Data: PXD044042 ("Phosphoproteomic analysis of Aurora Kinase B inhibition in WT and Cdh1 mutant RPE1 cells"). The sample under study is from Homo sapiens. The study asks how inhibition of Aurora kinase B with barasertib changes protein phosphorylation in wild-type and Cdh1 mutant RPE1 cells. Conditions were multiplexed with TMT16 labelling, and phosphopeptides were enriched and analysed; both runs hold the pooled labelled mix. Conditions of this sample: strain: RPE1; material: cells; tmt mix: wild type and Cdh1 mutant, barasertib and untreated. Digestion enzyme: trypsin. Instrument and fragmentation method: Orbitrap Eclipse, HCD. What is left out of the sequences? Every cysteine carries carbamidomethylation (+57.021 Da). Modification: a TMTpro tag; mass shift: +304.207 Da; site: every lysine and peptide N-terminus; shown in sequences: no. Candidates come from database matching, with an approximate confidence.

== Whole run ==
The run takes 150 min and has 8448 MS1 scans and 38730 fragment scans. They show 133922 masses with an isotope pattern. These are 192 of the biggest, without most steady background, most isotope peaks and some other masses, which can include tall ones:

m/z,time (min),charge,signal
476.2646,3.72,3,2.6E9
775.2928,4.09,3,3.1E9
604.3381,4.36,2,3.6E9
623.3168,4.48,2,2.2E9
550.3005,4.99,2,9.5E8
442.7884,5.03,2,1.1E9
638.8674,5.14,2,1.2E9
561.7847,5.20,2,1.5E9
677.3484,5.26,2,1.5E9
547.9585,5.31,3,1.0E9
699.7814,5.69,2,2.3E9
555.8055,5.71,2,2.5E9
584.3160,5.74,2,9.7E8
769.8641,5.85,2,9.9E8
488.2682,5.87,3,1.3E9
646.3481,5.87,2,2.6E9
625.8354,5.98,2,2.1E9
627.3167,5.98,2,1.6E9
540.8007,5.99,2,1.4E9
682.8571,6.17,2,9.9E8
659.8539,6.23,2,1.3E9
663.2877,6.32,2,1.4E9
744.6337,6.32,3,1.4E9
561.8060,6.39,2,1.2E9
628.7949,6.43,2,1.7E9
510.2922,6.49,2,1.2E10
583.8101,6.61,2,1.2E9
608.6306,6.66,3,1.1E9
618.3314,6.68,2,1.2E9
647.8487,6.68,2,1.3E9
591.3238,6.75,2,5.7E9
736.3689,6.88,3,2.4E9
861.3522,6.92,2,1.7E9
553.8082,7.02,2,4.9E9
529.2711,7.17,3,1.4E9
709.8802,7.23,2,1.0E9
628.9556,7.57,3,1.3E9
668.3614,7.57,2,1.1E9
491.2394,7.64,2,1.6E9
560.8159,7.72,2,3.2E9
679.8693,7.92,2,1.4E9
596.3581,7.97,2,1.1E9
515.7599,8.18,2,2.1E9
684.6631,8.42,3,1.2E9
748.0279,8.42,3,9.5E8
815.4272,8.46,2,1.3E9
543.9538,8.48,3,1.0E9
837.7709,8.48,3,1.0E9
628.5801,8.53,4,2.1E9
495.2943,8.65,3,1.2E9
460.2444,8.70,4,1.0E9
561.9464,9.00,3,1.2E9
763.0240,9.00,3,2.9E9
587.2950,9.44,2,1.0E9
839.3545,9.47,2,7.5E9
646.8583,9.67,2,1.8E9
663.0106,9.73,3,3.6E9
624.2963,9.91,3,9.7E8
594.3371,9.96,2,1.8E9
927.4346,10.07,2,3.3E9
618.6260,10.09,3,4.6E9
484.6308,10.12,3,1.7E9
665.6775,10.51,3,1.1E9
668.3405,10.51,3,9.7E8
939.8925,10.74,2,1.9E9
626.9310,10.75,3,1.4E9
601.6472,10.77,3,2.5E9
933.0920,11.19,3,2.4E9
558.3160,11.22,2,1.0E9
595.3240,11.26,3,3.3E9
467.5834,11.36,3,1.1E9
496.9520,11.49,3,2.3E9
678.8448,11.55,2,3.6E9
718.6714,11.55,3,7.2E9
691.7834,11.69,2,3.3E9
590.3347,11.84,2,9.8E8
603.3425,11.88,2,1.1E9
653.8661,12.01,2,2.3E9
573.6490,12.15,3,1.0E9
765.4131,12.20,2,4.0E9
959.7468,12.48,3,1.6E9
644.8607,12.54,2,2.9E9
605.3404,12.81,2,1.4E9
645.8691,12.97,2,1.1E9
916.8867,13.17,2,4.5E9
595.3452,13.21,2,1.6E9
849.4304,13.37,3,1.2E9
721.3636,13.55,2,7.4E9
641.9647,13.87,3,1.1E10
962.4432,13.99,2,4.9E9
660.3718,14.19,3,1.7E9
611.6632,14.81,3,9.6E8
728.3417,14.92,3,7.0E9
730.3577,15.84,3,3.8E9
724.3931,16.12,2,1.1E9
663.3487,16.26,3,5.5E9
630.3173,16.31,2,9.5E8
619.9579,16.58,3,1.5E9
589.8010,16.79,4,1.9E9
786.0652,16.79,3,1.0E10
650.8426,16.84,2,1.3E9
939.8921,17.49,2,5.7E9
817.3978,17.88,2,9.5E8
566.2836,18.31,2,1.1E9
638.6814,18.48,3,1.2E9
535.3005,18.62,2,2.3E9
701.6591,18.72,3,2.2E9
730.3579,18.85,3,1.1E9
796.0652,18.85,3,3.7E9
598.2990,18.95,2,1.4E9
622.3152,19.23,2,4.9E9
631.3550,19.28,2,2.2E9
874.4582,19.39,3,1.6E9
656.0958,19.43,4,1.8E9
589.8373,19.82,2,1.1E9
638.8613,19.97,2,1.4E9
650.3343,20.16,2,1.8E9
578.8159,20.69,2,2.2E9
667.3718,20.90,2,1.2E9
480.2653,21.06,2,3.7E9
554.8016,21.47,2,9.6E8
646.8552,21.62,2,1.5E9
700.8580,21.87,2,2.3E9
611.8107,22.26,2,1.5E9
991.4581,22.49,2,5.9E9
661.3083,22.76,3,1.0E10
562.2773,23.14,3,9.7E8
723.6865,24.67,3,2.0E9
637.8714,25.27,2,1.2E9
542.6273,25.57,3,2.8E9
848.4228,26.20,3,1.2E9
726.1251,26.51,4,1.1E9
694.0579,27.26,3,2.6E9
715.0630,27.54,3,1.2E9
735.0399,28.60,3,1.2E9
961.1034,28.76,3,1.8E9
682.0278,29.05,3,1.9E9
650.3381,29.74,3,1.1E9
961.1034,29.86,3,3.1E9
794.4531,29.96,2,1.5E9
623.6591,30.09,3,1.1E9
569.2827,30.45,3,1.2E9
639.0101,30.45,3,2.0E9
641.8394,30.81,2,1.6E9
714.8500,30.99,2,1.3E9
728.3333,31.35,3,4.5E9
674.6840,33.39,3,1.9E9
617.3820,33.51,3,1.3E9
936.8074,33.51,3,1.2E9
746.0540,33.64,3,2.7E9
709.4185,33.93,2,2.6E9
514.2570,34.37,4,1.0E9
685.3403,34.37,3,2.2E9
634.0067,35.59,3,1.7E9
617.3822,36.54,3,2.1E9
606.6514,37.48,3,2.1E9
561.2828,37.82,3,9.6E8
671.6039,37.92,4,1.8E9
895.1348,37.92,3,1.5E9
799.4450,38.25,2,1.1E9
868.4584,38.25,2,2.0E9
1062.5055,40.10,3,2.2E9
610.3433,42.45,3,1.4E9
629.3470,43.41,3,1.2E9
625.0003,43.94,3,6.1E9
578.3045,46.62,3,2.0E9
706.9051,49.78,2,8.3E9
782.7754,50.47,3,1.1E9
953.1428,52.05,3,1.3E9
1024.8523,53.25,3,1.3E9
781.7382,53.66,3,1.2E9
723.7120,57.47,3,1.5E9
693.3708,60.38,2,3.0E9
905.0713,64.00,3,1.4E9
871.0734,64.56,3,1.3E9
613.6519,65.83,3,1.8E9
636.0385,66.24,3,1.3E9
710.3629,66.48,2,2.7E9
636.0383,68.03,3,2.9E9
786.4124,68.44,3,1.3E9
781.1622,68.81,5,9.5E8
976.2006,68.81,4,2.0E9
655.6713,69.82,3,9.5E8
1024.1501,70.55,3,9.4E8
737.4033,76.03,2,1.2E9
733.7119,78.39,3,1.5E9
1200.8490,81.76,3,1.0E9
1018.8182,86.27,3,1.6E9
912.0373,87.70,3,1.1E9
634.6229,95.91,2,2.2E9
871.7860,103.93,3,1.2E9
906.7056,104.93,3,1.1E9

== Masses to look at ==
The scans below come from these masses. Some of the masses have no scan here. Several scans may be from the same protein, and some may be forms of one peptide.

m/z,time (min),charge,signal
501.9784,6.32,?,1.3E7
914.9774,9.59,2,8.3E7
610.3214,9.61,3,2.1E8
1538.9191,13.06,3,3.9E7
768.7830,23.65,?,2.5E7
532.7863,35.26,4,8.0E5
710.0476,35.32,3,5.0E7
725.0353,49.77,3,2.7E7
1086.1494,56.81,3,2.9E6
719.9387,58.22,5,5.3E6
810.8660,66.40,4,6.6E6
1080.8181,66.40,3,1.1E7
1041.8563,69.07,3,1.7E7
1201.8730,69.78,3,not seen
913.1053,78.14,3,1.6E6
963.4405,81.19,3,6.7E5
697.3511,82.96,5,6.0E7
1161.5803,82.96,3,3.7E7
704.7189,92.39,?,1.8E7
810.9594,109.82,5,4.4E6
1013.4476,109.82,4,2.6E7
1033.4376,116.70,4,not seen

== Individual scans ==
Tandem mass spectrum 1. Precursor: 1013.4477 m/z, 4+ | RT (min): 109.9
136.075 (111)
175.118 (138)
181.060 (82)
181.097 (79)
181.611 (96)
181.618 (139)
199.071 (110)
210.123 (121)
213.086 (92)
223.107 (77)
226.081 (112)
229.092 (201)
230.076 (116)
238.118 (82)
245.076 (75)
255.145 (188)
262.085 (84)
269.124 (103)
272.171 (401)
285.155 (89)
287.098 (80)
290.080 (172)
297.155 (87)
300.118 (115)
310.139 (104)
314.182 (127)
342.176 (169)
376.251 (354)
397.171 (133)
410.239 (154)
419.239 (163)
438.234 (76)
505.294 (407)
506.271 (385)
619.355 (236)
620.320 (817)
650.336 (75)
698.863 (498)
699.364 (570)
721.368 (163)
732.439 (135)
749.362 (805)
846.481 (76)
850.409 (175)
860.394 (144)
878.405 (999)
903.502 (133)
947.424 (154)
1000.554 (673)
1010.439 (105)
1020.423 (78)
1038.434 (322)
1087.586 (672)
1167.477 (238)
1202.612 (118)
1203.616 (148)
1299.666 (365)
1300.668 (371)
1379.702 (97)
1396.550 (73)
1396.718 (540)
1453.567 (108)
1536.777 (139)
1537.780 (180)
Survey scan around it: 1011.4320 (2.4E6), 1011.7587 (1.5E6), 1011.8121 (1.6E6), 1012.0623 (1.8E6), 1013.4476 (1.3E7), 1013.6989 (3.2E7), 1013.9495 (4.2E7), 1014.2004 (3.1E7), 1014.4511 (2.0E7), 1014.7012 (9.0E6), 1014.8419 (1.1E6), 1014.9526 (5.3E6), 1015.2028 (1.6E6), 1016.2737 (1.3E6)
Interpreted peaks: y1 at 175.118 | y2 at 272.171 | y3 at 419.239 | y3²⁺ at 210.123 | y4 at 506.271 | y5 at 619.355 | y6 at 732.439 | y7 at 846.481 | y8 at 903.502 | y9 at 1000.554 | y10 at 1087.586 | y11 at 1202.612 | y12 at 1299.666 | y12²⁺ at 650.336 | y13 at 1396.718 | y13²⁺ at 698.863 | b1 at 376.251 | b2 at 505.294 | b3 at 620.320 | b4 at 749.362 | b5 at 878.405 | b6 at 1038.434 | b7 at 1167.477 | b9 at 1396.550 | b10 at 1453.567 | y2-NH3 at 255.145 | y13-NH3 at 1379.702 | y15-H3PO4 at 1536.777 | b5-H2O at 860.394 | b6-H2O at 1020.423 | a4 at 721.368 | a5 at 850.409 | a6 at 1010.439 | internal PD at 213.086 | internal GGN at 229.092 | internal ND at 230.076 | internal ED at 245.076 | internal EC-CO at 262.085 | internal PGN at 269.124 | internal GNL at 285.155 | internal NDG at 287.098 | internal EC at 290.080 | internal PDS at 300.118 | internal PPD at 310.139 | internal GGNL at 342.176 | internal PPDS at 397.171 | immonium Y at 136.075 | y13²⁺ isotope at 699.364 | y11 isotope at 1203.616 | y12 isotope at 1300.668 | y15-H3PO4 isotope at 1537.780
Candidate peptides: {"AEDEECENDGVGGNLLCSYGT[Phospho]PPDSPGNLLSFPR": 0.80, "AEDEECENDGVGGNLLCS[Phospho]YGTPPDSPGNLLSFPR": 0.15}
The peaks do not settle the modification site.

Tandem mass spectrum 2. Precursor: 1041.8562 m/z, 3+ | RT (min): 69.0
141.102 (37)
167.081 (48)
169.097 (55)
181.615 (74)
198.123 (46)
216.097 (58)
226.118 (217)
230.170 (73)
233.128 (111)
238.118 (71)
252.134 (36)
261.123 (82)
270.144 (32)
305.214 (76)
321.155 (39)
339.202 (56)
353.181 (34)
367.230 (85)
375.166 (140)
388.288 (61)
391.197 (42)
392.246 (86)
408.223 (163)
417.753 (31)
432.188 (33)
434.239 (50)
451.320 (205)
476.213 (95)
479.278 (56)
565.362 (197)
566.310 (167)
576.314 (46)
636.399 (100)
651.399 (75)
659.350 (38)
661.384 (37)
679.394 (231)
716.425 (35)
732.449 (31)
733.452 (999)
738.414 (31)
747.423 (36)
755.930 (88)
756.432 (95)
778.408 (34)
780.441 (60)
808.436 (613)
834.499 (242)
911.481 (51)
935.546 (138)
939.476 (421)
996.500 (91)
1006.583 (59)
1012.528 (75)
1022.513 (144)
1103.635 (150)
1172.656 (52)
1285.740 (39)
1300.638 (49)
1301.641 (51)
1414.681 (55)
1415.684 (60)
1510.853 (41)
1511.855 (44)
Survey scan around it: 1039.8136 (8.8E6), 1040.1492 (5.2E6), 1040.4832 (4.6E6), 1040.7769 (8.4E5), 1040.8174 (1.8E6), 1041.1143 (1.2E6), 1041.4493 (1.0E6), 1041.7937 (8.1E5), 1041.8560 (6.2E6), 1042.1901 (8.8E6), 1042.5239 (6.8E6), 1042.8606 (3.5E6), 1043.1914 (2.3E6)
Interpreted peaks: y1 at 451.320 | y2 at 565.362 | y3 at 636.399 | y4 at 733.452 | y4²⁺ at 367.230 | y5 at 834.499 | y5²⁺ at 417.753 | y6 at 935.546 | y7 at 1006.583 | y8 at 1103.635 | b1 at 392.246 | b2 at 479.278 | b3 at 566.310 | b4 at 679.394 | b5 at 808.436 | b6 at 939.476 | b9 at 1300.638 | b10 at 1414.681 | y4-NH3 at 716.425 | y9-H3PO4 at 1172.656 | y10-H3PO4 at 1285.740 | y12-H3PO4 at 1510.853 | y12-H3PO4²⁺ at 755.930 | b4-H2O at 661.384 | b7-H2O at 1022.513 | a4 at 651.399 | a5 at 780.441 | a6 at 911.481 | internal PA-CO at 141.102 | internal PA at 169.097 | internal PQ-CO at 198.123 | internal NT at 216.097 | internal PQ at 226.118 | internal PY-CO at 233.128 | internal PAT-H2O at 252.134 | internal PY at 261.123 | internal PAT at 270.144 | internal PQL at 339.202 | internal PYN at 375.166 | internal TPYN at 476.213 | intact tag at 305.214 | y12-H3PO4²⁺ isotope at 756.432 | b9 isotope at 1301.641 | b10 isotope at 1415.684 | y12-H3PO4 isotope at 1511.855
Candidate peptides: {"SSSLEMTPYNTPQLS[Phospho]PATTPANK": 0.99}

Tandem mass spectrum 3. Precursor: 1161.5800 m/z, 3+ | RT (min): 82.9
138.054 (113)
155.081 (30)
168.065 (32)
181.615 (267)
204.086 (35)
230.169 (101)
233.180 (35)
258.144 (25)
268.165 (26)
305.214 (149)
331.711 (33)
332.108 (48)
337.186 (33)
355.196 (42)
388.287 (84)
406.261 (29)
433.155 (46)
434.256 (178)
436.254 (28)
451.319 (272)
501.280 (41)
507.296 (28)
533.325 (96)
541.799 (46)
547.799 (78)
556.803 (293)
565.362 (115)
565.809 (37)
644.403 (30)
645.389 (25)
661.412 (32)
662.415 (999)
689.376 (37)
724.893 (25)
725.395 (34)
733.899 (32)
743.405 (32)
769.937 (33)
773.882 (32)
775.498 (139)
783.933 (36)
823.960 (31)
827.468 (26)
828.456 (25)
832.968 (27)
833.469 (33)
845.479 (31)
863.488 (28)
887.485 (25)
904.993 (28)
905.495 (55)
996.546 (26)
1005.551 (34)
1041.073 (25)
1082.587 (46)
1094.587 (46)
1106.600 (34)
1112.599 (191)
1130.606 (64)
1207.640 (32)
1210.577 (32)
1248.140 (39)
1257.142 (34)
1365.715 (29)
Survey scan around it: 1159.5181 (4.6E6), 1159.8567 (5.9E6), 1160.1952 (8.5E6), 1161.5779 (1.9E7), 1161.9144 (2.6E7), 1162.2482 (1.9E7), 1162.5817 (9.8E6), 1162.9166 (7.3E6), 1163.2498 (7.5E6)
Interpreted peaks: y1 at 451.319 | y2 at 565.362 | y3 at 662.415 | y3²⁺ at 331.711 | y4 at 775.498 | y7 at 1106.600 | y8 at 1207.640 | y10 at 1365.715 | b1 at 434.256 | b2 at 533.325 | b5 at 863.488 | y3-H2O at 644.403 | y3-NH3 at 645.389 | y6-H2O²⁺ at 501.280 | b4-H2O at 689.376 | b5-H2O at 845.479 | b8-H3PO4 at 1130.606 | b8-H2O at 1210.577 | b8-H3PO4²⁺ at 565.809 | a1 at 406.261 | internal PG at 155.081 | internal GLS at 258.144 | internal PGL at 268.165 | internal SED at 332.108 | internal PGLS at 355.196 | internal TSED at 433.155 | intact tag at 305.214
Candidate peptides: {"EVSSRPST[Phospho]PGLSVVS[Phospho]GISATSEDIPNK": 0.25, "EVSSRPST[Phospho]PGLS[Phospho]VVSGISATSEDIPNK": 0.25, "EVSSRPS[Phospho]TPGLSVVS[Phospho]GISATSEDIPNK": 0.15, "EVSSRPS[Phospho]TPGLS[Phospho]VVSGISATSEDIPNK": 0.15}
The peaks do not settle the modification site.

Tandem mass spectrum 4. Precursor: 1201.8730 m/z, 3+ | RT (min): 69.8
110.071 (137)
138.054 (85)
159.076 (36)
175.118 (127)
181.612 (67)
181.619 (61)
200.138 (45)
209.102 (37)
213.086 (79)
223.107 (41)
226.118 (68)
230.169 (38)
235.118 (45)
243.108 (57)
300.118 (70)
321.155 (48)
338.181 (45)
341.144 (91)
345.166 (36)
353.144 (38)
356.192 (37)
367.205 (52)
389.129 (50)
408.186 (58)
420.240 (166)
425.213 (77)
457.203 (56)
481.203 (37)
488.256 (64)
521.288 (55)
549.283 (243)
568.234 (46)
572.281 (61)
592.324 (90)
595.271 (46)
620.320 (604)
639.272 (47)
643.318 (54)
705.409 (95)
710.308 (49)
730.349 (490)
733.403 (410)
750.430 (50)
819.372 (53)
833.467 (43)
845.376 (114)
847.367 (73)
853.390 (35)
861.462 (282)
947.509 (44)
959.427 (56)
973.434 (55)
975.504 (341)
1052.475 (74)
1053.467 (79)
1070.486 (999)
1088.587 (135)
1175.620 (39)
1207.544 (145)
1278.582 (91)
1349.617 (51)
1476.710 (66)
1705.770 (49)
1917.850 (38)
Interpreted peaks: y1 at 175.118 | y2 at 338.181 | y3 at 425.213 | y4 at 572.281 | y5 at 643.318 | y6 at 730.349 | y7 at 845.376 | y8 at 973.434 | y9 at 1070.486 | y10 at 1207.544 | y11 at 1278.582 | y12 at 1349.617 | b1 at 420.240 | b2 at 549.283 | b3 at 620.320 | b4 at 733.403 | b5 at 861.462 | b6 at 975.504 | b7 at 1088.587 | b8 at 1175.620 | b11 at 1476.710 | y2-NH3 at 321.155 | y3-NH3 at 408.186 | y9-H2O at 1052.475 | y9-NH3 at 1053.467 | y10-H2O²⁺ at 595.271 | a2 at 521.288 | a3 at 592.324 | a4 at 705.409 | a5 at 833.467 | a6 at 947.509 | internal SA at 159.076 | internal AH at 209.102 | internal PD at 213.086 | internal PQ at 226.118 | internal HP at 235.118 | internal QN at 243.108 | internal PQD at 341.144 | internal LQN at 356.192 | internal SADD at 389.129 | immonium H at 110.071
Candidate peptides: {"DEALQNISADDLPDS[Phospho]ASQAAHPQDSAFSYR": 0.50, "DEALQNISADDLPDSAS[Phospho]QAAHPQDSAFSYR": 0.45}
The peaks do not settle the modification site.

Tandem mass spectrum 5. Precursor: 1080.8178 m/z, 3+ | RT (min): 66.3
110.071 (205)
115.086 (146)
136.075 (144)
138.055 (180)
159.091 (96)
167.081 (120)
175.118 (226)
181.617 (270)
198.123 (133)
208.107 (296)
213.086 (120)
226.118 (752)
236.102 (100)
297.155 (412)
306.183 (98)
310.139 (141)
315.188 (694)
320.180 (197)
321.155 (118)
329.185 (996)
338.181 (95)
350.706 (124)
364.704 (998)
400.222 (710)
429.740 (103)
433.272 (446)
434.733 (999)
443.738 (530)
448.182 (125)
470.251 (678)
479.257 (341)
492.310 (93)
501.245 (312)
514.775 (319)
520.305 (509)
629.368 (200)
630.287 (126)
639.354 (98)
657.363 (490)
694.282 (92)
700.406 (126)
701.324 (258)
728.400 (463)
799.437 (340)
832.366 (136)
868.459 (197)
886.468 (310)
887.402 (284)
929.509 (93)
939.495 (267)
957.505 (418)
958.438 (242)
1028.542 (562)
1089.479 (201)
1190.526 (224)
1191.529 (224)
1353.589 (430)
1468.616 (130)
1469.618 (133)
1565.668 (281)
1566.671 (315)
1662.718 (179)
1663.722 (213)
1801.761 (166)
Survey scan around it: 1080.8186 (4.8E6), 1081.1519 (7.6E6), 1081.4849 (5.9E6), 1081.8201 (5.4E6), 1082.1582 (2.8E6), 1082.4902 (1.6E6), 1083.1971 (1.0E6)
Interpreted peaks: y1 at 175.118 | y2 at 338.181 | y3 at 501.245 | y4 at 630.287 | y5 at 701.324 | y6 at 887.402 | y7 at 958.438 | y8 at 1089.479 | y9 at 1190.526 | y10 at 1353.589 | y11 at 1468.616 | y12 at 1565.668 | y13 at 1662.718 | b1 at 433.272 | b2 at 520.305 | b3 at 657.363 | b3²⁺ at 329.185 | b4 at 728.400 | b4²⁺ at 364.704 | b5 at 799.437 | b5²⁺ at 400.222 | b6 at 886.468 | b6²⁺ at 443.738 | b7 at 957.505 | b7²⁺ at 479.257 | b8 at 1028.542 | b8²⁺ at 514.775 | y2-NH3 at 321.155 | b3-H2O at 639.354 | b3-H2O²⁺ at 320.180 | b6-H2O at 868.459 | b6-H2O²⁺ at 434.733 | b7-H2O at 939.495 | b7-H2O²⁺ at 470.251 | a2 at 492.310 | a3 at 629.368 | a4 at 700.406 | a7 at 929.509 | internal PQ-CO at 198.123 | internal PD at 213.086 | internal PQ at 226.118 | internal APQ at 297.155 | internal PPD at 310.139 | immonium H at 110.071 | immonium Y at 136.075 | immonium W at 159.091 | y9 isotope at 1191.529 | y11 isotope at 1469.618 | y12 isotope at 1566.671 | y13 isotope at 1663.722
Candidate peptides: {"QSHAASAAPQASS[Phospho]PPDYTMAWAEYYR": 0.80, "QSHAASAAPQAS[Phospho]SPPDYTMAWAEYYR": 0.15}
The peaks do not settle the modification site.

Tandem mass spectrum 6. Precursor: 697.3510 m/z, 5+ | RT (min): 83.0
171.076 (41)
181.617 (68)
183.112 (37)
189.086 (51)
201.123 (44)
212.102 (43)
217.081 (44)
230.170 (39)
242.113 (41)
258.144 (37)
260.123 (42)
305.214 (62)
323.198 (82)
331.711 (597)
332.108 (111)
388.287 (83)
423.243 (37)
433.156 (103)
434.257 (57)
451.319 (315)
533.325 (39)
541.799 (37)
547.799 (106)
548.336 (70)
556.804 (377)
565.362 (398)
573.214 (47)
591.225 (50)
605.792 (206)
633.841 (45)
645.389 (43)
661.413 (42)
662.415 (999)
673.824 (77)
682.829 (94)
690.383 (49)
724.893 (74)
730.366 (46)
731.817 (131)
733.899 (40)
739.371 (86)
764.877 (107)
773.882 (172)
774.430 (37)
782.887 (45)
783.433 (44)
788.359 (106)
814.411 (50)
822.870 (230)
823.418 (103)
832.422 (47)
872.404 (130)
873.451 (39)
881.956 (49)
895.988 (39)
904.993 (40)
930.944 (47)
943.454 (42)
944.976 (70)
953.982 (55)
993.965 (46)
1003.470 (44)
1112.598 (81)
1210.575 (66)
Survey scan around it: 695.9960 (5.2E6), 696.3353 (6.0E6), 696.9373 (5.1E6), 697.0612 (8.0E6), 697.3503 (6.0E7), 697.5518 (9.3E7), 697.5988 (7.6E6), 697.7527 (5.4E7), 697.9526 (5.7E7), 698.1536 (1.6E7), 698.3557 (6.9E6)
Interpreted peaks: y1 at 451.319 | y2 at 565.362 | y3 at 662.415 | y3²⁺ at 331.711 | b1 at 434.257 | b2 at 533.325 | b5 at 943.454 | b10²⁺ at 731.817 | b11²⁺ at 788.359 | b14²⁺ at 930.944 | y2-NH3 at 548.336 | y3-NH3 at 645.389 | y3-NH3²⁺ at 323.198 | b5-H3PO4²⁺ at 423.243 | b8-H3PO4 at 1210.575 | b8-H3PO4²⁺ at 605.792 | b10-H3PO4²⁺ at 682.829 | b11-H3PO4²⁺ at 739.371 | b12-H3PO4²⁺ at 782.887 | b12-H2O²⁺ at 822.870 | b13-H3PO4²⁺ at 832.422 | b13-H2O²⁺ at 872.404 | b14-H3PO4²⁺ at 881.956 | b16-H3PO4²⁺ at 953.982 | b16-H2O²⁺ at 993.965 | internal TS-H2O at 171.076 | internal LS-H2O at 183.112 | internal TS at 189.086 | internal LS at 201.123 | internal PN at 212.102 | internal SE at 217.081 | internal SAT-H2O at 242.113 | internal GLS at 258.144 | internal SAT at 260.123 | internal SED at 332.108 | internal TSED at 433.156 | intact tag at 305.214
Candidate peptides: {"EVS[Phospho]SRPST[Phospho]PGLSVVSGISATSEDIPNK": 0.45, "EVS[Phospho]SRPS[Phospho]TPGLSVVSGISATSEDIPNK": 0.20, "EVSS[Phospho]RPST[Phospho]PGLSVVSGISATSEDIPNK": 0.20, "EVSS[Phospho]RPS[Phospho]TPGLSVVSGISATSEDIPNK": 0.10}
The peaks do not settle the modification site.

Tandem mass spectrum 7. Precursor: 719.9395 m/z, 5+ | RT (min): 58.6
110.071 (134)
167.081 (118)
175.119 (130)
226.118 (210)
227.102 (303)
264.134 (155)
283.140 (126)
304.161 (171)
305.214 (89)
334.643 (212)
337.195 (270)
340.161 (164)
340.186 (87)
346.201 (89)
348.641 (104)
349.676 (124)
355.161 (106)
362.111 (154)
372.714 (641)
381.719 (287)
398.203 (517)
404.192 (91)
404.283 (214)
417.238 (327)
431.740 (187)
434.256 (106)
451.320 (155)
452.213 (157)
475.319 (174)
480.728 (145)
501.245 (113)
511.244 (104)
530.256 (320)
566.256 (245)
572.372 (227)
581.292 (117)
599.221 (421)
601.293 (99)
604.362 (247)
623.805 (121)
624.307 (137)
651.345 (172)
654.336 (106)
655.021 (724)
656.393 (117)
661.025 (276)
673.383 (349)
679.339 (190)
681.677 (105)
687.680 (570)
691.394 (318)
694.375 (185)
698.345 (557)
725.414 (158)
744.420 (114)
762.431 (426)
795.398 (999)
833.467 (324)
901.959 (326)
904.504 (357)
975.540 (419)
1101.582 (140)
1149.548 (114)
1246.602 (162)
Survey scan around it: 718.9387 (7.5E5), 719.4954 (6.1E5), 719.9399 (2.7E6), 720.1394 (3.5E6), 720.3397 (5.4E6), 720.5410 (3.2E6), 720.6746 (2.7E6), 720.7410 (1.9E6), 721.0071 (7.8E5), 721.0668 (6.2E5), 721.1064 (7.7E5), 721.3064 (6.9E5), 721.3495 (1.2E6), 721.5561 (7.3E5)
Interpreted peaks: y1 at 175.119 | y2 at 304.161 | y4 at 530.256 | y5 at 601.293 | y6 at 698.345 | y6²⁺ at 349.676 | y7 at 795.398 | y7²⁺ at 398.203 | y10 at 1149.548 | y11 at 1246.602 | y11²⁺ at 623.805 | b1 at 404.283 | b2 at 475.319 | b3 at 604.362 | b4 at 691.394 | b5 at 762.431 | b6 at 833.467 | b7 at 904.504 | b8 at 975.540 | b4-H2O at 673.383 | b5-H2O at 744.420 | internal PQ at 226.118 | internal PE at 227.102 | internal PQG at 283.140 | internal PQGG at 340.161 | internal PEL at 340.186 | internal PEQ at 355.161 | internal PPS[Phospho] at 362.111 | internal PPEQ at 452.213 | internal PQGGPE at 566.256 | intact tag at 305.214 | y11²⁺ isotope at 624.307
Candidate peptides: {"VAESAAAAPQGGPELPPS[Phospho]PAS[Phospho]PPEQPPAPEER": 0.99}

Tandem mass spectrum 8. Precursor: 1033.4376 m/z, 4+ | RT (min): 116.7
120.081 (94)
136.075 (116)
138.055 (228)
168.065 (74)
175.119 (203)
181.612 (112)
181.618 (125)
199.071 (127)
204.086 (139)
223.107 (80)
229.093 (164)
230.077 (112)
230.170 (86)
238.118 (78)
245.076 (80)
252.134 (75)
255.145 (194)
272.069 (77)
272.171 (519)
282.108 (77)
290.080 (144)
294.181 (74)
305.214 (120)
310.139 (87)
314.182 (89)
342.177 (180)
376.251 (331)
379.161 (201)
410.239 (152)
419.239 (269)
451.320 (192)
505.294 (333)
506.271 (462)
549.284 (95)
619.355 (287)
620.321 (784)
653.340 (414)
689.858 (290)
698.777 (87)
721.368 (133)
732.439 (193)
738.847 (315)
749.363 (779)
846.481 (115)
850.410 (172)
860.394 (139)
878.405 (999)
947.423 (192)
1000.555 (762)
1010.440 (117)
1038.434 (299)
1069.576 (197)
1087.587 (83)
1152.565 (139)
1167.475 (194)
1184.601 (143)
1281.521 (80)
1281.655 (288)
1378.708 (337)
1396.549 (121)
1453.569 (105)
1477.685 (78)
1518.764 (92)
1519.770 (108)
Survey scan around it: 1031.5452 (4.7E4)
Interpreted peaks: y1 at 175.119 | y2 at 272.171 | y3 at 419.239 | y4 at 506.271 | y5 at 619.355 | y6 at 732.439 | y7 at 846.481 | y9 at 1000.555 | y13²⁺ at 738.847 | b1 at 376.251 | b2 at 505.294 | b3 at 620.321 | b4 at 749.363 | b5 at 878.405 | b6 at 1038.434 | b7 at 1167.475 | b8 at 1281.521 | b9 at 1396.549 | b10 at 1453.569 | y2-NH3 at 255.145 | y10-H3PO4 at 1069.576 | y11-H3PO4 at 1184.601 | y12-H3PO4 at 1281.655 | y13-H3PO4 at 1378.708 | y13-H3PO4²⁺ at 689.858 | b5-H2O at 860.394 | a4 at 721.368 | a5 at 850.410 | a6 at 1010.440 | internal GGN at 229.093 | internal ND at 230.077 | internal ED at 245.076 | internal EC-H2O at 272.069 | internal EC at 290.080 | internal PPD at 310.139 | internal GGNL at 342.177 | immonium F at 120.081 | immonium Y at 136.075 | intact tag at 305.214
Candidate peptides: {"AEDEECENDGVGGNLLCS[Phospho]YGTPPDS[Phospho]PGNLLSFPR": 0.45, "AEDEECENDGVGGNLLCSYGT[Phospho]PPDS[Phospho]PGNLLSFPR": 0.35, "AEDEECENDGVGGNLLCSY[Phospho]GTPPDS[Phospho]PGNLLSFPR": 0.15}
The peaks do not settle the modification site.

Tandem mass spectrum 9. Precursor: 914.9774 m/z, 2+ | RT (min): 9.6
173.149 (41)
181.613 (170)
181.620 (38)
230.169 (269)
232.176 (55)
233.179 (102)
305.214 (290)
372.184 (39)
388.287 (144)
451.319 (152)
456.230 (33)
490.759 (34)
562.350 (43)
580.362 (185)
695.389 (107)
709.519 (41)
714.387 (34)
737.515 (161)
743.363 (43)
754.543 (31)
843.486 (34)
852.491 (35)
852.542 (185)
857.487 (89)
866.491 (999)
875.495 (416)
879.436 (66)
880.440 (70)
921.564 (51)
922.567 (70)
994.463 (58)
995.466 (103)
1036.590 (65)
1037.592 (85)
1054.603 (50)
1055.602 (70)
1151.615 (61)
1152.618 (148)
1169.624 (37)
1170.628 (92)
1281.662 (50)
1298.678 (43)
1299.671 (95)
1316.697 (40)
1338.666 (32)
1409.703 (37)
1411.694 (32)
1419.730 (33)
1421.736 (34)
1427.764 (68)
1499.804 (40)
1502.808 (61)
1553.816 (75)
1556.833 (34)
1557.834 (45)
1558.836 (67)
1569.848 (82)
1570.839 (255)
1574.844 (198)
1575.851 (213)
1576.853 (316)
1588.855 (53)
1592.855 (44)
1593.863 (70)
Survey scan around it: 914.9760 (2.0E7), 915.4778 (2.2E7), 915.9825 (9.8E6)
Interpreted peaks: y1 at 451.319 | y2 at 580.362 | y3 at 695.389 | b1 at 737.515 | b2 at 852.542 | y2-H2O at 562.350 | y5-H3PO4 at 879.436 | y6-H3PO4 at 994.463 | b3-H3PO4 at 921.564 | b4-H3PO4 at 1036.590 | b5-H3PO4 at 1151.615 | a1 at 709.519 | intact tag at 305.214 | y5-H3PO4 isotope at 880.440
Candidate peptides: {"KDS[Phospho]DDEK": 0.99}

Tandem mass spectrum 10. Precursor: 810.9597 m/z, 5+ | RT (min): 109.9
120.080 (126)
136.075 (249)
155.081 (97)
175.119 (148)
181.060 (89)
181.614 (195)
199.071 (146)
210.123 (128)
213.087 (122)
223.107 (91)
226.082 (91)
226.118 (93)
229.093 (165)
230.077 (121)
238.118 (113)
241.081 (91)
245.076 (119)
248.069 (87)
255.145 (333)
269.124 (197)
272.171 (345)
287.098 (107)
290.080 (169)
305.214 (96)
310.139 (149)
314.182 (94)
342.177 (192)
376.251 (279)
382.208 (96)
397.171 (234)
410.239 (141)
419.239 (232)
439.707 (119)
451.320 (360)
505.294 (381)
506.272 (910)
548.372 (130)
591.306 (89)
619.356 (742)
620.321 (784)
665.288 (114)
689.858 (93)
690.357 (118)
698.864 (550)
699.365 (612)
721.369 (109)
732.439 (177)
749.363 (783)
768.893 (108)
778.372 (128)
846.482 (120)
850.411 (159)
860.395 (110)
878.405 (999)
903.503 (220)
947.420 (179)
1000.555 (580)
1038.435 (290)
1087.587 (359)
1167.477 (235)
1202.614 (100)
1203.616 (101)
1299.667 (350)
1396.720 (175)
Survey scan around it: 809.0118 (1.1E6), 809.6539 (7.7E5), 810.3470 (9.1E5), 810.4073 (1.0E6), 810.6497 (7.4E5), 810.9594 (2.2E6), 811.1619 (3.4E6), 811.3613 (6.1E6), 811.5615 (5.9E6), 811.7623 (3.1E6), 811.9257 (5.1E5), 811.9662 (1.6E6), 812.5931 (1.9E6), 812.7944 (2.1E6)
Interpreted peaks: y1 at 175.119 | y2 at 272.171 | y3 at 419.239 | y3²⁺ at 210.123 | y4 at 506.272 | y5 at 619.356 | y6 at 732.439 | y7 at 846.482 | y8 at 903.503 | y9 at 1000.555 | y10 at 1087.587 | y11 at 1202.614 | y12 at 1299.667 | y13 at 1396.720 | y13²⁺ at 698.864 | b1 at 376.251 | b2 at 505.294 | b3 at 620.321 | b4 at 749.363 | b5 at 878.405 | b6 at 1038.435 | b7 at 1167.477 | y2-NH3 at 255.145 | y13-H2O²⁺ at 689.858 | y15-H3PO4²⁺ at 768.893 | b5-H2O at 860.395 | a4 at 721.369 | a5 at 850.411 | internal PG at 155.081 | internal PD at 213.087 | internal GGN at 229.093 | internal ND at 230.077 | internal ED at 245.076 | internal CS at 248.069 | internal PGN at 269.124 | internal NDG at 287.098 | internal EC at 290.080 | internal PPD at 310.139 | internal GGNL at 342.177 | internal PGNL at 382.208 | internal PPDS at 397.171 | immonium F at 120.080 | immonium Y at 136.075 | intact tag at 305.214 | y13-H2O²⁺ isotope at 690.357 | y13²⁺ isotope at 699.365 | y11 isotope at 1203.616
Candidate peptides: {"AEDEECENDGVGGNLLCSYGT[Phospho]PPDSPGNLLSFPR": 0.90, "AEDEECENDGVGGNLLCS[Phospho]YGTPPDSPGNLLSFPR": 0.10}
The peaks do not settle the modification site.

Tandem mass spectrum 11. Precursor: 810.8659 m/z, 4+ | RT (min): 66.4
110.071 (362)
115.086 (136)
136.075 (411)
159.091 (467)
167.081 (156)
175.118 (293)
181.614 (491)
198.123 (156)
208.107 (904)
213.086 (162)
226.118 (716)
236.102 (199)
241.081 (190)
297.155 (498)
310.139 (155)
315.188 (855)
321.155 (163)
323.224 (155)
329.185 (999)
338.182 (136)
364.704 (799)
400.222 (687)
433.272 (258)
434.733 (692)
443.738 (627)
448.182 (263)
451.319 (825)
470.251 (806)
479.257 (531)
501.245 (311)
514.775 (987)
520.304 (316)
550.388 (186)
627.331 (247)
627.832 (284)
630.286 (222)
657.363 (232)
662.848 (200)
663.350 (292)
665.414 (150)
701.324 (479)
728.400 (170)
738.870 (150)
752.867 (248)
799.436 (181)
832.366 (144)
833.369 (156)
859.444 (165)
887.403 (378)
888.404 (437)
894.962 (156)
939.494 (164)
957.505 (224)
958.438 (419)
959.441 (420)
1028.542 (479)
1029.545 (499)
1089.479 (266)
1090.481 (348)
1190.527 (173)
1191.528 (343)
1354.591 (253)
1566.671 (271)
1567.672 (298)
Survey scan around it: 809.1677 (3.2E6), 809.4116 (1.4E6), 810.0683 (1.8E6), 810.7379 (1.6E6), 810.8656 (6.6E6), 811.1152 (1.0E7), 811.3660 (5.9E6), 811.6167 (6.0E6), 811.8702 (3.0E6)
Interpreted peaks: y1 at 175.118 | y2 at 338.182 | y3 at 501.245 | y4 at 630.286 | y5 at 701.324 | y6 at 887.403 | y7 at 958.438 | y8 at 1089.479 | y9 at 1190.527 | b1 at 433.272 | b2 at 520.304 | b3 at 657.363 | b3²⁺ at 329.185 | b4 at 728.400 | b4²⁺ at 364.704 | b5 at 799.436 | b5²⁺ at 400.222 | b6²⁺ at 443.738 | b7 at 957.505 | b7²⁺ at 479.257 | b8 at 1028.542 | b8²⁺ at 514.775 | b10²⁺ at 627.331 | b11²⁺ at 662.848 | y2-NH3 at 321.155 | b6-H2O²⁺ at 434.733 | b7-H2O at 939.494 | b7-H2O²⁺ at 470.251 | internal PQ-CO at 198.123 | internal PD at 213.086 | internal PQ at 226.118 | internal APQ at 297.155 | internal PPD at 310.139 | immonium H at 110.071 | immonium Y at 136.075 | immonium W at 159.091 | b10²⁺ isotope at 627.832 | b11²⁺ isotope at 663.350 | y7 isotope at 959.441 | b8 isotope at 1029.545 | y8 isotope at 1090.481
Candidate peptides: {"QSHAASAAPQASS[Phospho]PPDYTMAWAEYYR": 0.75, "QSHAASAAPQAS[Phospho]SPPDYTMAWAEYYR": 0.15, "QSHAASAAPQASSPPDY[Phospho]TMAWAEYYR": 0.05}
The peaks do not settle the modification site.

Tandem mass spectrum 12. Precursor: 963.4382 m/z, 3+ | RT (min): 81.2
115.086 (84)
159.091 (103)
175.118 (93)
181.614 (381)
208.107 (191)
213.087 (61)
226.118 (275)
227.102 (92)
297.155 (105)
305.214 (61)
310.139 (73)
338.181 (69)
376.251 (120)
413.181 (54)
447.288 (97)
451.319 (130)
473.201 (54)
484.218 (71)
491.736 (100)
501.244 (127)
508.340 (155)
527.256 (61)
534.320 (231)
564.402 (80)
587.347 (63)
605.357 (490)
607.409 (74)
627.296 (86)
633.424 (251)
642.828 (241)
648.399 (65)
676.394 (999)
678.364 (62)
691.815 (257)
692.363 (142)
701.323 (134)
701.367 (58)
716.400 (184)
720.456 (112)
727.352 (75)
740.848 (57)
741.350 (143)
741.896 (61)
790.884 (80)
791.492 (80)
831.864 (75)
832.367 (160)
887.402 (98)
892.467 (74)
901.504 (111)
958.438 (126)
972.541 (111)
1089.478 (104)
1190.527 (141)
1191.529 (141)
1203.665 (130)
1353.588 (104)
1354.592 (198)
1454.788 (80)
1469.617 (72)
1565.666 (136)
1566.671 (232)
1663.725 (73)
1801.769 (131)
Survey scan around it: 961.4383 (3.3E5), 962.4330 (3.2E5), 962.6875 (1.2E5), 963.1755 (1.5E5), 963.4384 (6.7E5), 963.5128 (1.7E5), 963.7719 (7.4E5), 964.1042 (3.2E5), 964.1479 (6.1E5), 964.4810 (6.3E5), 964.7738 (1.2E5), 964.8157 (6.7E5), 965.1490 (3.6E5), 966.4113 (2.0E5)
Interpreted peaks: y1 at 175.118 | y2 at 338.181 | y3 at 501.244 | y5 at 701.323 | y6 at 887.402 | y7 at 958.438 | y8 at 1089.478 | y9 at 1190.527 | y10 at 1353.588 | y12 at 1565.666 | y13²⁺ at 831.864 | b1 at 376.251 | b2 at 447.288 | b3 at 534.320 | b4 at 605.357 | b5 at 676.394 | b7 at 901.504 | b8 at 972.541 | y3-NH3 at 484.218 | b4-H2O at 587.347 | a5 at 648.399 | internal PD at 213.087 | internal PQ at 226.118 | internal APQ at 297.155 | internal PPD at 310.139 | internal PPDY at 473.201 | immonium W at 159.091 | intact tag at 305.214 | y9 isotope at 1191.529 | y12 isotope at 1566.671
Candidate peptides: {"AASAAPQASS[Phospho]PPDYTMAWAEYYR": 0.80, "AASAAPQAS[Phospho]SPPDYTMAWAEYYR": 0.20}
The peaks do not settle the modification site.

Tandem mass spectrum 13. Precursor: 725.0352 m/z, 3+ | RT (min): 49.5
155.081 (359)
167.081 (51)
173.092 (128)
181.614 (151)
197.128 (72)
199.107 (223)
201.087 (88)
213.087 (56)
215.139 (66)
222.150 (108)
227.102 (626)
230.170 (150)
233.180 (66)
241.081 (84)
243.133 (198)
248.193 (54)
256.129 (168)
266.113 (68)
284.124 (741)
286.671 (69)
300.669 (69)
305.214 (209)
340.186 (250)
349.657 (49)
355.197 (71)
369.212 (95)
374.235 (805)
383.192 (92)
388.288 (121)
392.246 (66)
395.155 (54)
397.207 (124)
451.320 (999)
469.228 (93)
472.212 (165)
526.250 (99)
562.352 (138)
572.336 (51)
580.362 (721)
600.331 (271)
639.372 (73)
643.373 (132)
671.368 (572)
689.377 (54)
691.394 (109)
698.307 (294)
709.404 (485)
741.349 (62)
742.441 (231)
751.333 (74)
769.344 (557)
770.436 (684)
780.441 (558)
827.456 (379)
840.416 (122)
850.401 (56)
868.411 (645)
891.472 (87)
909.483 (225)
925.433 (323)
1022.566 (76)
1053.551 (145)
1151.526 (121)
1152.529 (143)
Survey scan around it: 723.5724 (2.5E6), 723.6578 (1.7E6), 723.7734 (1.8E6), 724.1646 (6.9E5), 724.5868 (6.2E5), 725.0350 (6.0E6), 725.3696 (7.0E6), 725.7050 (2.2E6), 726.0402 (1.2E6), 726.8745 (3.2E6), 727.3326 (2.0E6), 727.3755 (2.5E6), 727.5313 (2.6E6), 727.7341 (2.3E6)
Interpreted peaks: y1 at 451.320 | y2 at 580.362 | y3 at 709.404 | y4 at 780.441 | y5 at 909.483 | y6 at 1022.566 | b1 at 472.212 | b3 at 698.307 | b4 at 769.344 | b5 at 868.411 | b6 at 925.433 | b8 at 1151.526 | y2-H2O at 562.352 | y3-H2O at 691.394 | y5-H2O at 891.472 | b3-H3PO4 at 600.331 | b4-H3PO4 at 671.368 | b4-H2O at 751.333 | b5-H3PO4 at 770.436 | b5-H2O at 850.401 | b6-H3PO4 at 827.456 | b8-H3PO4 at 1053.551 | a4 at 741.349 | a5 at 840.416 | internal GP at 155.081 | internal EA-CO at 173.092 | internal PE-CO at 199.107 | internal EA at 201.087 | internal EL-CO at 215.139 | internal PE at 227.102 | internal EL at 243.133 | internal GPE-H2O at 266.113 | internal GPE at 284.124 | internal PEL at 340.186 | internal VGPE at 383.192 | internal PEAV at 397.207 | internal PELE at 469.228 | intact tag at 305.214 | b8 isotope at 1152.529
Candidate peptides: {"S[Phospho]PEAVGPELEAEEK": 0.99}

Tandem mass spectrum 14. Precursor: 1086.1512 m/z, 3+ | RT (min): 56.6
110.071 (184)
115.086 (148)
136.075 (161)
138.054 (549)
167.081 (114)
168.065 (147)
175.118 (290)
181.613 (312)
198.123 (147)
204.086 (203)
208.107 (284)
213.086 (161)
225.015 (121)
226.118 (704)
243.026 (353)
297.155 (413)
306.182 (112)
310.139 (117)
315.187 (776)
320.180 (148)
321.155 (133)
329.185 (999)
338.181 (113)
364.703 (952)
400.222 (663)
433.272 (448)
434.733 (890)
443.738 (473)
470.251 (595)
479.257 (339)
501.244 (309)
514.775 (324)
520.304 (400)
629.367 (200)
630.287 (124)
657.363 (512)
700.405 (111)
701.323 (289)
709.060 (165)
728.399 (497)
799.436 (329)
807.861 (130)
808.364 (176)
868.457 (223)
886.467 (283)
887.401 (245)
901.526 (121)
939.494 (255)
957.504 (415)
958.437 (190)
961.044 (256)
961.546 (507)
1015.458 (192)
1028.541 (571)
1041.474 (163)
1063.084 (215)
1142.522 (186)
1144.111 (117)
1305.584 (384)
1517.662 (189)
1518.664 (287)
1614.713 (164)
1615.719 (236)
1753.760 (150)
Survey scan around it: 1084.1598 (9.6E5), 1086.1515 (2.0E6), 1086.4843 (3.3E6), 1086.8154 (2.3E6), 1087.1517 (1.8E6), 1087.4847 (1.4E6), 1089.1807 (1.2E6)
Interpreted peaks: y1 at 175.118 | y2 at 338.181 | y3 at 501.244 | y4 at 630.287 | y5 at 701.323 | y6 at 887.401 | y7 at 958.437 | b1 at 433.272 | b2 at 520.304 | b3 at 657.363 | b3²⁺ at 329.185 | b4 at 728.399 | b4²⁺ at 364.703 | b5 at 799.436 | b5²⁺ at 400.222 | b6 at 886.467 | b6²⁺ at 443.738 | b7 at 957.504 | b7²⁺ at 479.257 | b8 at 1028.541 | b8²⁺ at 514.775 | y2-NH3 at 321.155 | y8-CH4SO at 1041.474 | y9-CH4SO at 1142.522 | y10-CH4SO at 1305.584 | y12-CH4SO at 1517.662 | y13-CH4SO at 1614.713 | b3-H2O²⁺ at 320.180 | b6-H2O at 868.457 | b6-H2O²⁺ at 434.733 | b7-H2O at 939.494 | b7-H2O²⁺ at 470.251 | a3 at 629.367 | a4 at 700.405 | internal PQ-CO at 198.123 | internal PD at 213.086 | internal PQ at 226.118 | internal APQ at 297.155 | internal PPD at 310.139 | immonium H at 110.071 | immonium Y at 136.075 | y12-CH4SO isotope at 1518.664 | y13-CH4SO isotope at 1615.719
Candidate peptides: {"QSHAASAAPQASS[Phospho]PPDYTM[Oxidation]AWAEYYR": 0.55, "QSHAASAAPQAS[Phospho]SPPDYTM[Oxidation]AWAEYYR": 0.20, "QSHAASAAPQASSPPDYT[Phospho]M[Oxidation]AWAEYYR": 0.10, "QSHAASAAPQASSPPDY[Phospho]TM[Oxidation]AWAEYYR": 0.10}
The peaks do not settle the modification site.

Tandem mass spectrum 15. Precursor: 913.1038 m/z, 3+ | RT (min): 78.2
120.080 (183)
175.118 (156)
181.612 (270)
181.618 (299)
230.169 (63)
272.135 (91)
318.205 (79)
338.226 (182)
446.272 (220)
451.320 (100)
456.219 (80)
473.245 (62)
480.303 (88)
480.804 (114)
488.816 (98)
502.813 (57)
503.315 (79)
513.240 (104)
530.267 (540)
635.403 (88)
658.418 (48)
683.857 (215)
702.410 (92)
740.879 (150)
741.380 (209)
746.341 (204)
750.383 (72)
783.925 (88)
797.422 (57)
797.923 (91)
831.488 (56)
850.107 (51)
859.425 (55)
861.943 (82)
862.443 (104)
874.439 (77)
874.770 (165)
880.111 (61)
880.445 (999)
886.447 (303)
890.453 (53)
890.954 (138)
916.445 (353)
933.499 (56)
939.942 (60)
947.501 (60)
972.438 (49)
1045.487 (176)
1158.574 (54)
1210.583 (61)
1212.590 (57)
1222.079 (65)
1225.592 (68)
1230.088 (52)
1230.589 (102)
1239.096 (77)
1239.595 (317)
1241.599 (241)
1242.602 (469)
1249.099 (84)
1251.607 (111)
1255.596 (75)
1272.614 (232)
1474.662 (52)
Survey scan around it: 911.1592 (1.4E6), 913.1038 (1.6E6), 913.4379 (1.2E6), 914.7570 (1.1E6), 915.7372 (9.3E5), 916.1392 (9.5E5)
Interpreted peaks: y1 at 175.118 | y4 at 473.245 | y5 at 530.267 | y7 at 746.341 | y8 at 859.425 | y9 at 916.445 | y10 at 1045.487 | y11 at 1158.574 | y12 at 1272.614 | y14 at 1474.662 | b3²⁺ at 338.226 | y2-NH3 at 272.135 | y4-NH3 at 456.219 | y5-NH3 at 513.240 | y12-NH3 at 1255.596 | b3-NH3 at 658.418 | b5-H3PO4²⁺ at 446.272 | b6-H3PO4²⁺ at 502.813 | b9-H3PO4²⁺ at 683.857 | b10-H3PO4²⁺ at 740.879 | b11-H3PO4²⁺ at 797.422 | b12-H3PO4²⁺ at 861.943 | b13-H3PO4²⁺ at 890.453 | precursor-H3PO4³⁺ at 880.111 | immonium F at 120.080 | b6-H3PO4²⁺ isotope at 503.315 | b10-H3PO4²⁺ isotope at 741.380 | b11-H3PO4²⁺ isotope at 797.923 | b12-H3PO4²⁺ isotope at 862.443 | precursor-H3PO4³⁺ isotope at 880.445 | b13-H3PO4²⁺ isotope at 890.954
Candidate peptides: {"TLRFS[Phospho]LCSDNLEGISEGPSNR via the M+1 peak": 0.98}

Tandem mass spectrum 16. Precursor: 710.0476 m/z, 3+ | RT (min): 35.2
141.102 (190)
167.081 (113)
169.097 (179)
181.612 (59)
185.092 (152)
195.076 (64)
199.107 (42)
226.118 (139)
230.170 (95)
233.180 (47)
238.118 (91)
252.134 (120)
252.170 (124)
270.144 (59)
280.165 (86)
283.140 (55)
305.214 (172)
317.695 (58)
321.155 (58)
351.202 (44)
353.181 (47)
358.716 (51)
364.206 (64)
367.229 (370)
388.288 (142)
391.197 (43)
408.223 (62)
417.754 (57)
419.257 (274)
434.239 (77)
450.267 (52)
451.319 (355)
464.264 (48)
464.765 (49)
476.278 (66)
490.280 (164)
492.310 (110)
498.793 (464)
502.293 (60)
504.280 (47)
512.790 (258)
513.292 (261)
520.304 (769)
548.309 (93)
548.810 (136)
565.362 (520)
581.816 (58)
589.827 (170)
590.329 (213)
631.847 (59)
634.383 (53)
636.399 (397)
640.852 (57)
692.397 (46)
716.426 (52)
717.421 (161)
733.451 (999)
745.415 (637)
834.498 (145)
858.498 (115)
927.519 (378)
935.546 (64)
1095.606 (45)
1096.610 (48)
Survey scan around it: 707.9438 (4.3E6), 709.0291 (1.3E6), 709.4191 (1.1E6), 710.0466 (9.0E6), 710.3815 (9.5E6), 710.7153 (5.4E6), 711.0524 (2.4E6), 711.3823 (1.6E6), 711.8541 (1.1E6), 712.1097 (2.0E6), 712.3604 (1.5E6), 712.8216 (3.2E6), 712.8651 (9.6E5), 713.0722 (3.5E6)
Against scan 2, this peptide measures about 995.43 Da lighter. Shared peaks include scan 2's y1, y2, y3, y4, y4²⁺, y5, y5²⁺ and y6. Moved by the same mass: scan 2's b10 to 419.257 (b1 here).
Interpreted peaks: y1 at 451.319 | y2 at 565.362 | y3 at 636.399 | y4 at 733.451 | y4²⁺ at 367.229 | y5 at 834.498 | y5²⁺ at 417.754 | y6 at 935.546 | b1 at 419.257 | b2 at 520.304 | b4 at 745.415 | b5 at 858.498 | y4-NH3 at 716.426 | y4-NH3²⁺ at 358.716 | b2-H2O at 502.293 | b6-H3PO4 at 927.519 | b8-H3PO4 at 1095.606 | a2 at 492.310 | a4 at 717.421 | internal PA-CO at 141.102 | internal PA at 169.097 | internal TP at 199.107 | internal PQ at 226.118 | internal PAT-H2O at 252.134 | internal PAT at 270.144 | internal PAN at 283.140 | intact tag at 305.214 | b8-H3PO4 isotope at 1096.610
Candidate peptides: {"NTPQLS[Phospho]PATTPANK": 0.99}

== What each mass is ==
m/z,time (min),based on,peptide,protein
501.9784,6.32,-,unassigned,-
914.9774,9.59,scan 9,KDS[Phospho]DDEK,GAPVD1
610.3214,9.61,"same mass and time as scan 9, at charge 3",KDS[Phospho]DDEK,GAPVD1
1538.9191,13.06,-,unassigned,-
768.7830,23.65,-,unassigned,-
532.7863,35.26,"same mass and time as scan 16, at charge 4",NTPQLS[Phospho]PATTPANK,GAPVD1
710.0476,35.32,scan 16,NTPQLS[Phospho]PATTPANK,GAPVD1
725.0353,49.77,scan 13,S[Phospho]PEAVGPELEAEEK,PWWP2A
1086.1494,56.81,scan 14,QSHAASAAPQASS[Phospho]PPDYTM[Oxidation]AWAEYYR (site uncertain),FUBP3
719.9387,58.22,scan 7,VAESAAAAPQGGPELPPS[Phospho]PAS[Phospho]PPEQPPAPEER,PWWP2A
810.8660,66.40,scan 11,QSHAASAAPQASS[Phospho]PPDYTMAWAEYYR (site uncertain),FUBP3
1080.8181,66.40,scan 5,QSHAASAAPQASS[Phospho]PPDYTMAWAEYYR (site uncertain),FUBP3
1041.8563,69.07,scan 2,SSSLEMTPYNTPQLS[Phospho]PATTPANK,GAPVD1
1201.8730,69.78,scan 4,DEALQNISADDLPDS[Phospho]ASQAAHPQDSAFSYR (site uncertain),GAPVD1
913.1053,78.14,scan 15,TLRFS[Phospho]LCSDNLEGISEGPSNR via the M+1 peak,GAPVD1
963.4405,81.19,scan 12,AASAAPQASS[Phospho]PPDYTMAWAEYYR (site uncertain),FUBP3
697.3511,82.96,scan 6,EVS[Phospho]SRPST[Phospho]PGLSVVSGISATSEDIPNK (site uncertain),GAPVD1
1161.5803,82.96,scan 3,EVSSRPST[Phospho]PGLSVVS[Phospho]GISATSEDIPNK (only a guess),"GAPVD1, if the peptide is right"
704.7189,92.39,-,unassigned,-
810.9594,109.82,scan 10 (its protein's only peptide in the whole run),AEDEECENDGVGGNLLCSYGT[Phospho]PPDSPGNLLSFPR (site uncertain),PIP4K2B (rests on one peptide)
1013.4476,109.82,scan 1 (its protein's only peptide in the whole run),AEDEECENDGVGGNLLCSYGT[Phospho]PPDSPGNLLSFPR (site uncertain),PIP4K2B (rests on one peptide)
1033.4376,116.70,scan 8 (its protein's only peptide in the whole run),AEDEECENDGVGGNLLCS[Phospho]YGTPPDS[Phospho]PGNLLSFPR (site uncertain),PIP4K2B (rests on one peptide)

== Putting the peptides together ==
- Scans 2, 4, 6, 9, 15 and 16: 6 peptides of GTPase-activating protein and VPS9 domain-containing protein 1 (GAPVD1, Q14C86). These scans cover residues 452-474, 562-582, 755-781, 964-970 and 1089-1118 of its 1478 residues. Scan 3 may belong here too.
- Scans 5, 11, 12 and 14: 2 peptides of Far upstream element-binding protein 3 (FUBP3, Q96I24). These scans cover residues 527-552 of its 572 residues.
- Scans 7 and 13: 2 peptides of PWWP domain-containing protein 2A (PWWP2A, Q96N64). These scans cover residues 81-94 and 99-130 of its 755 residues.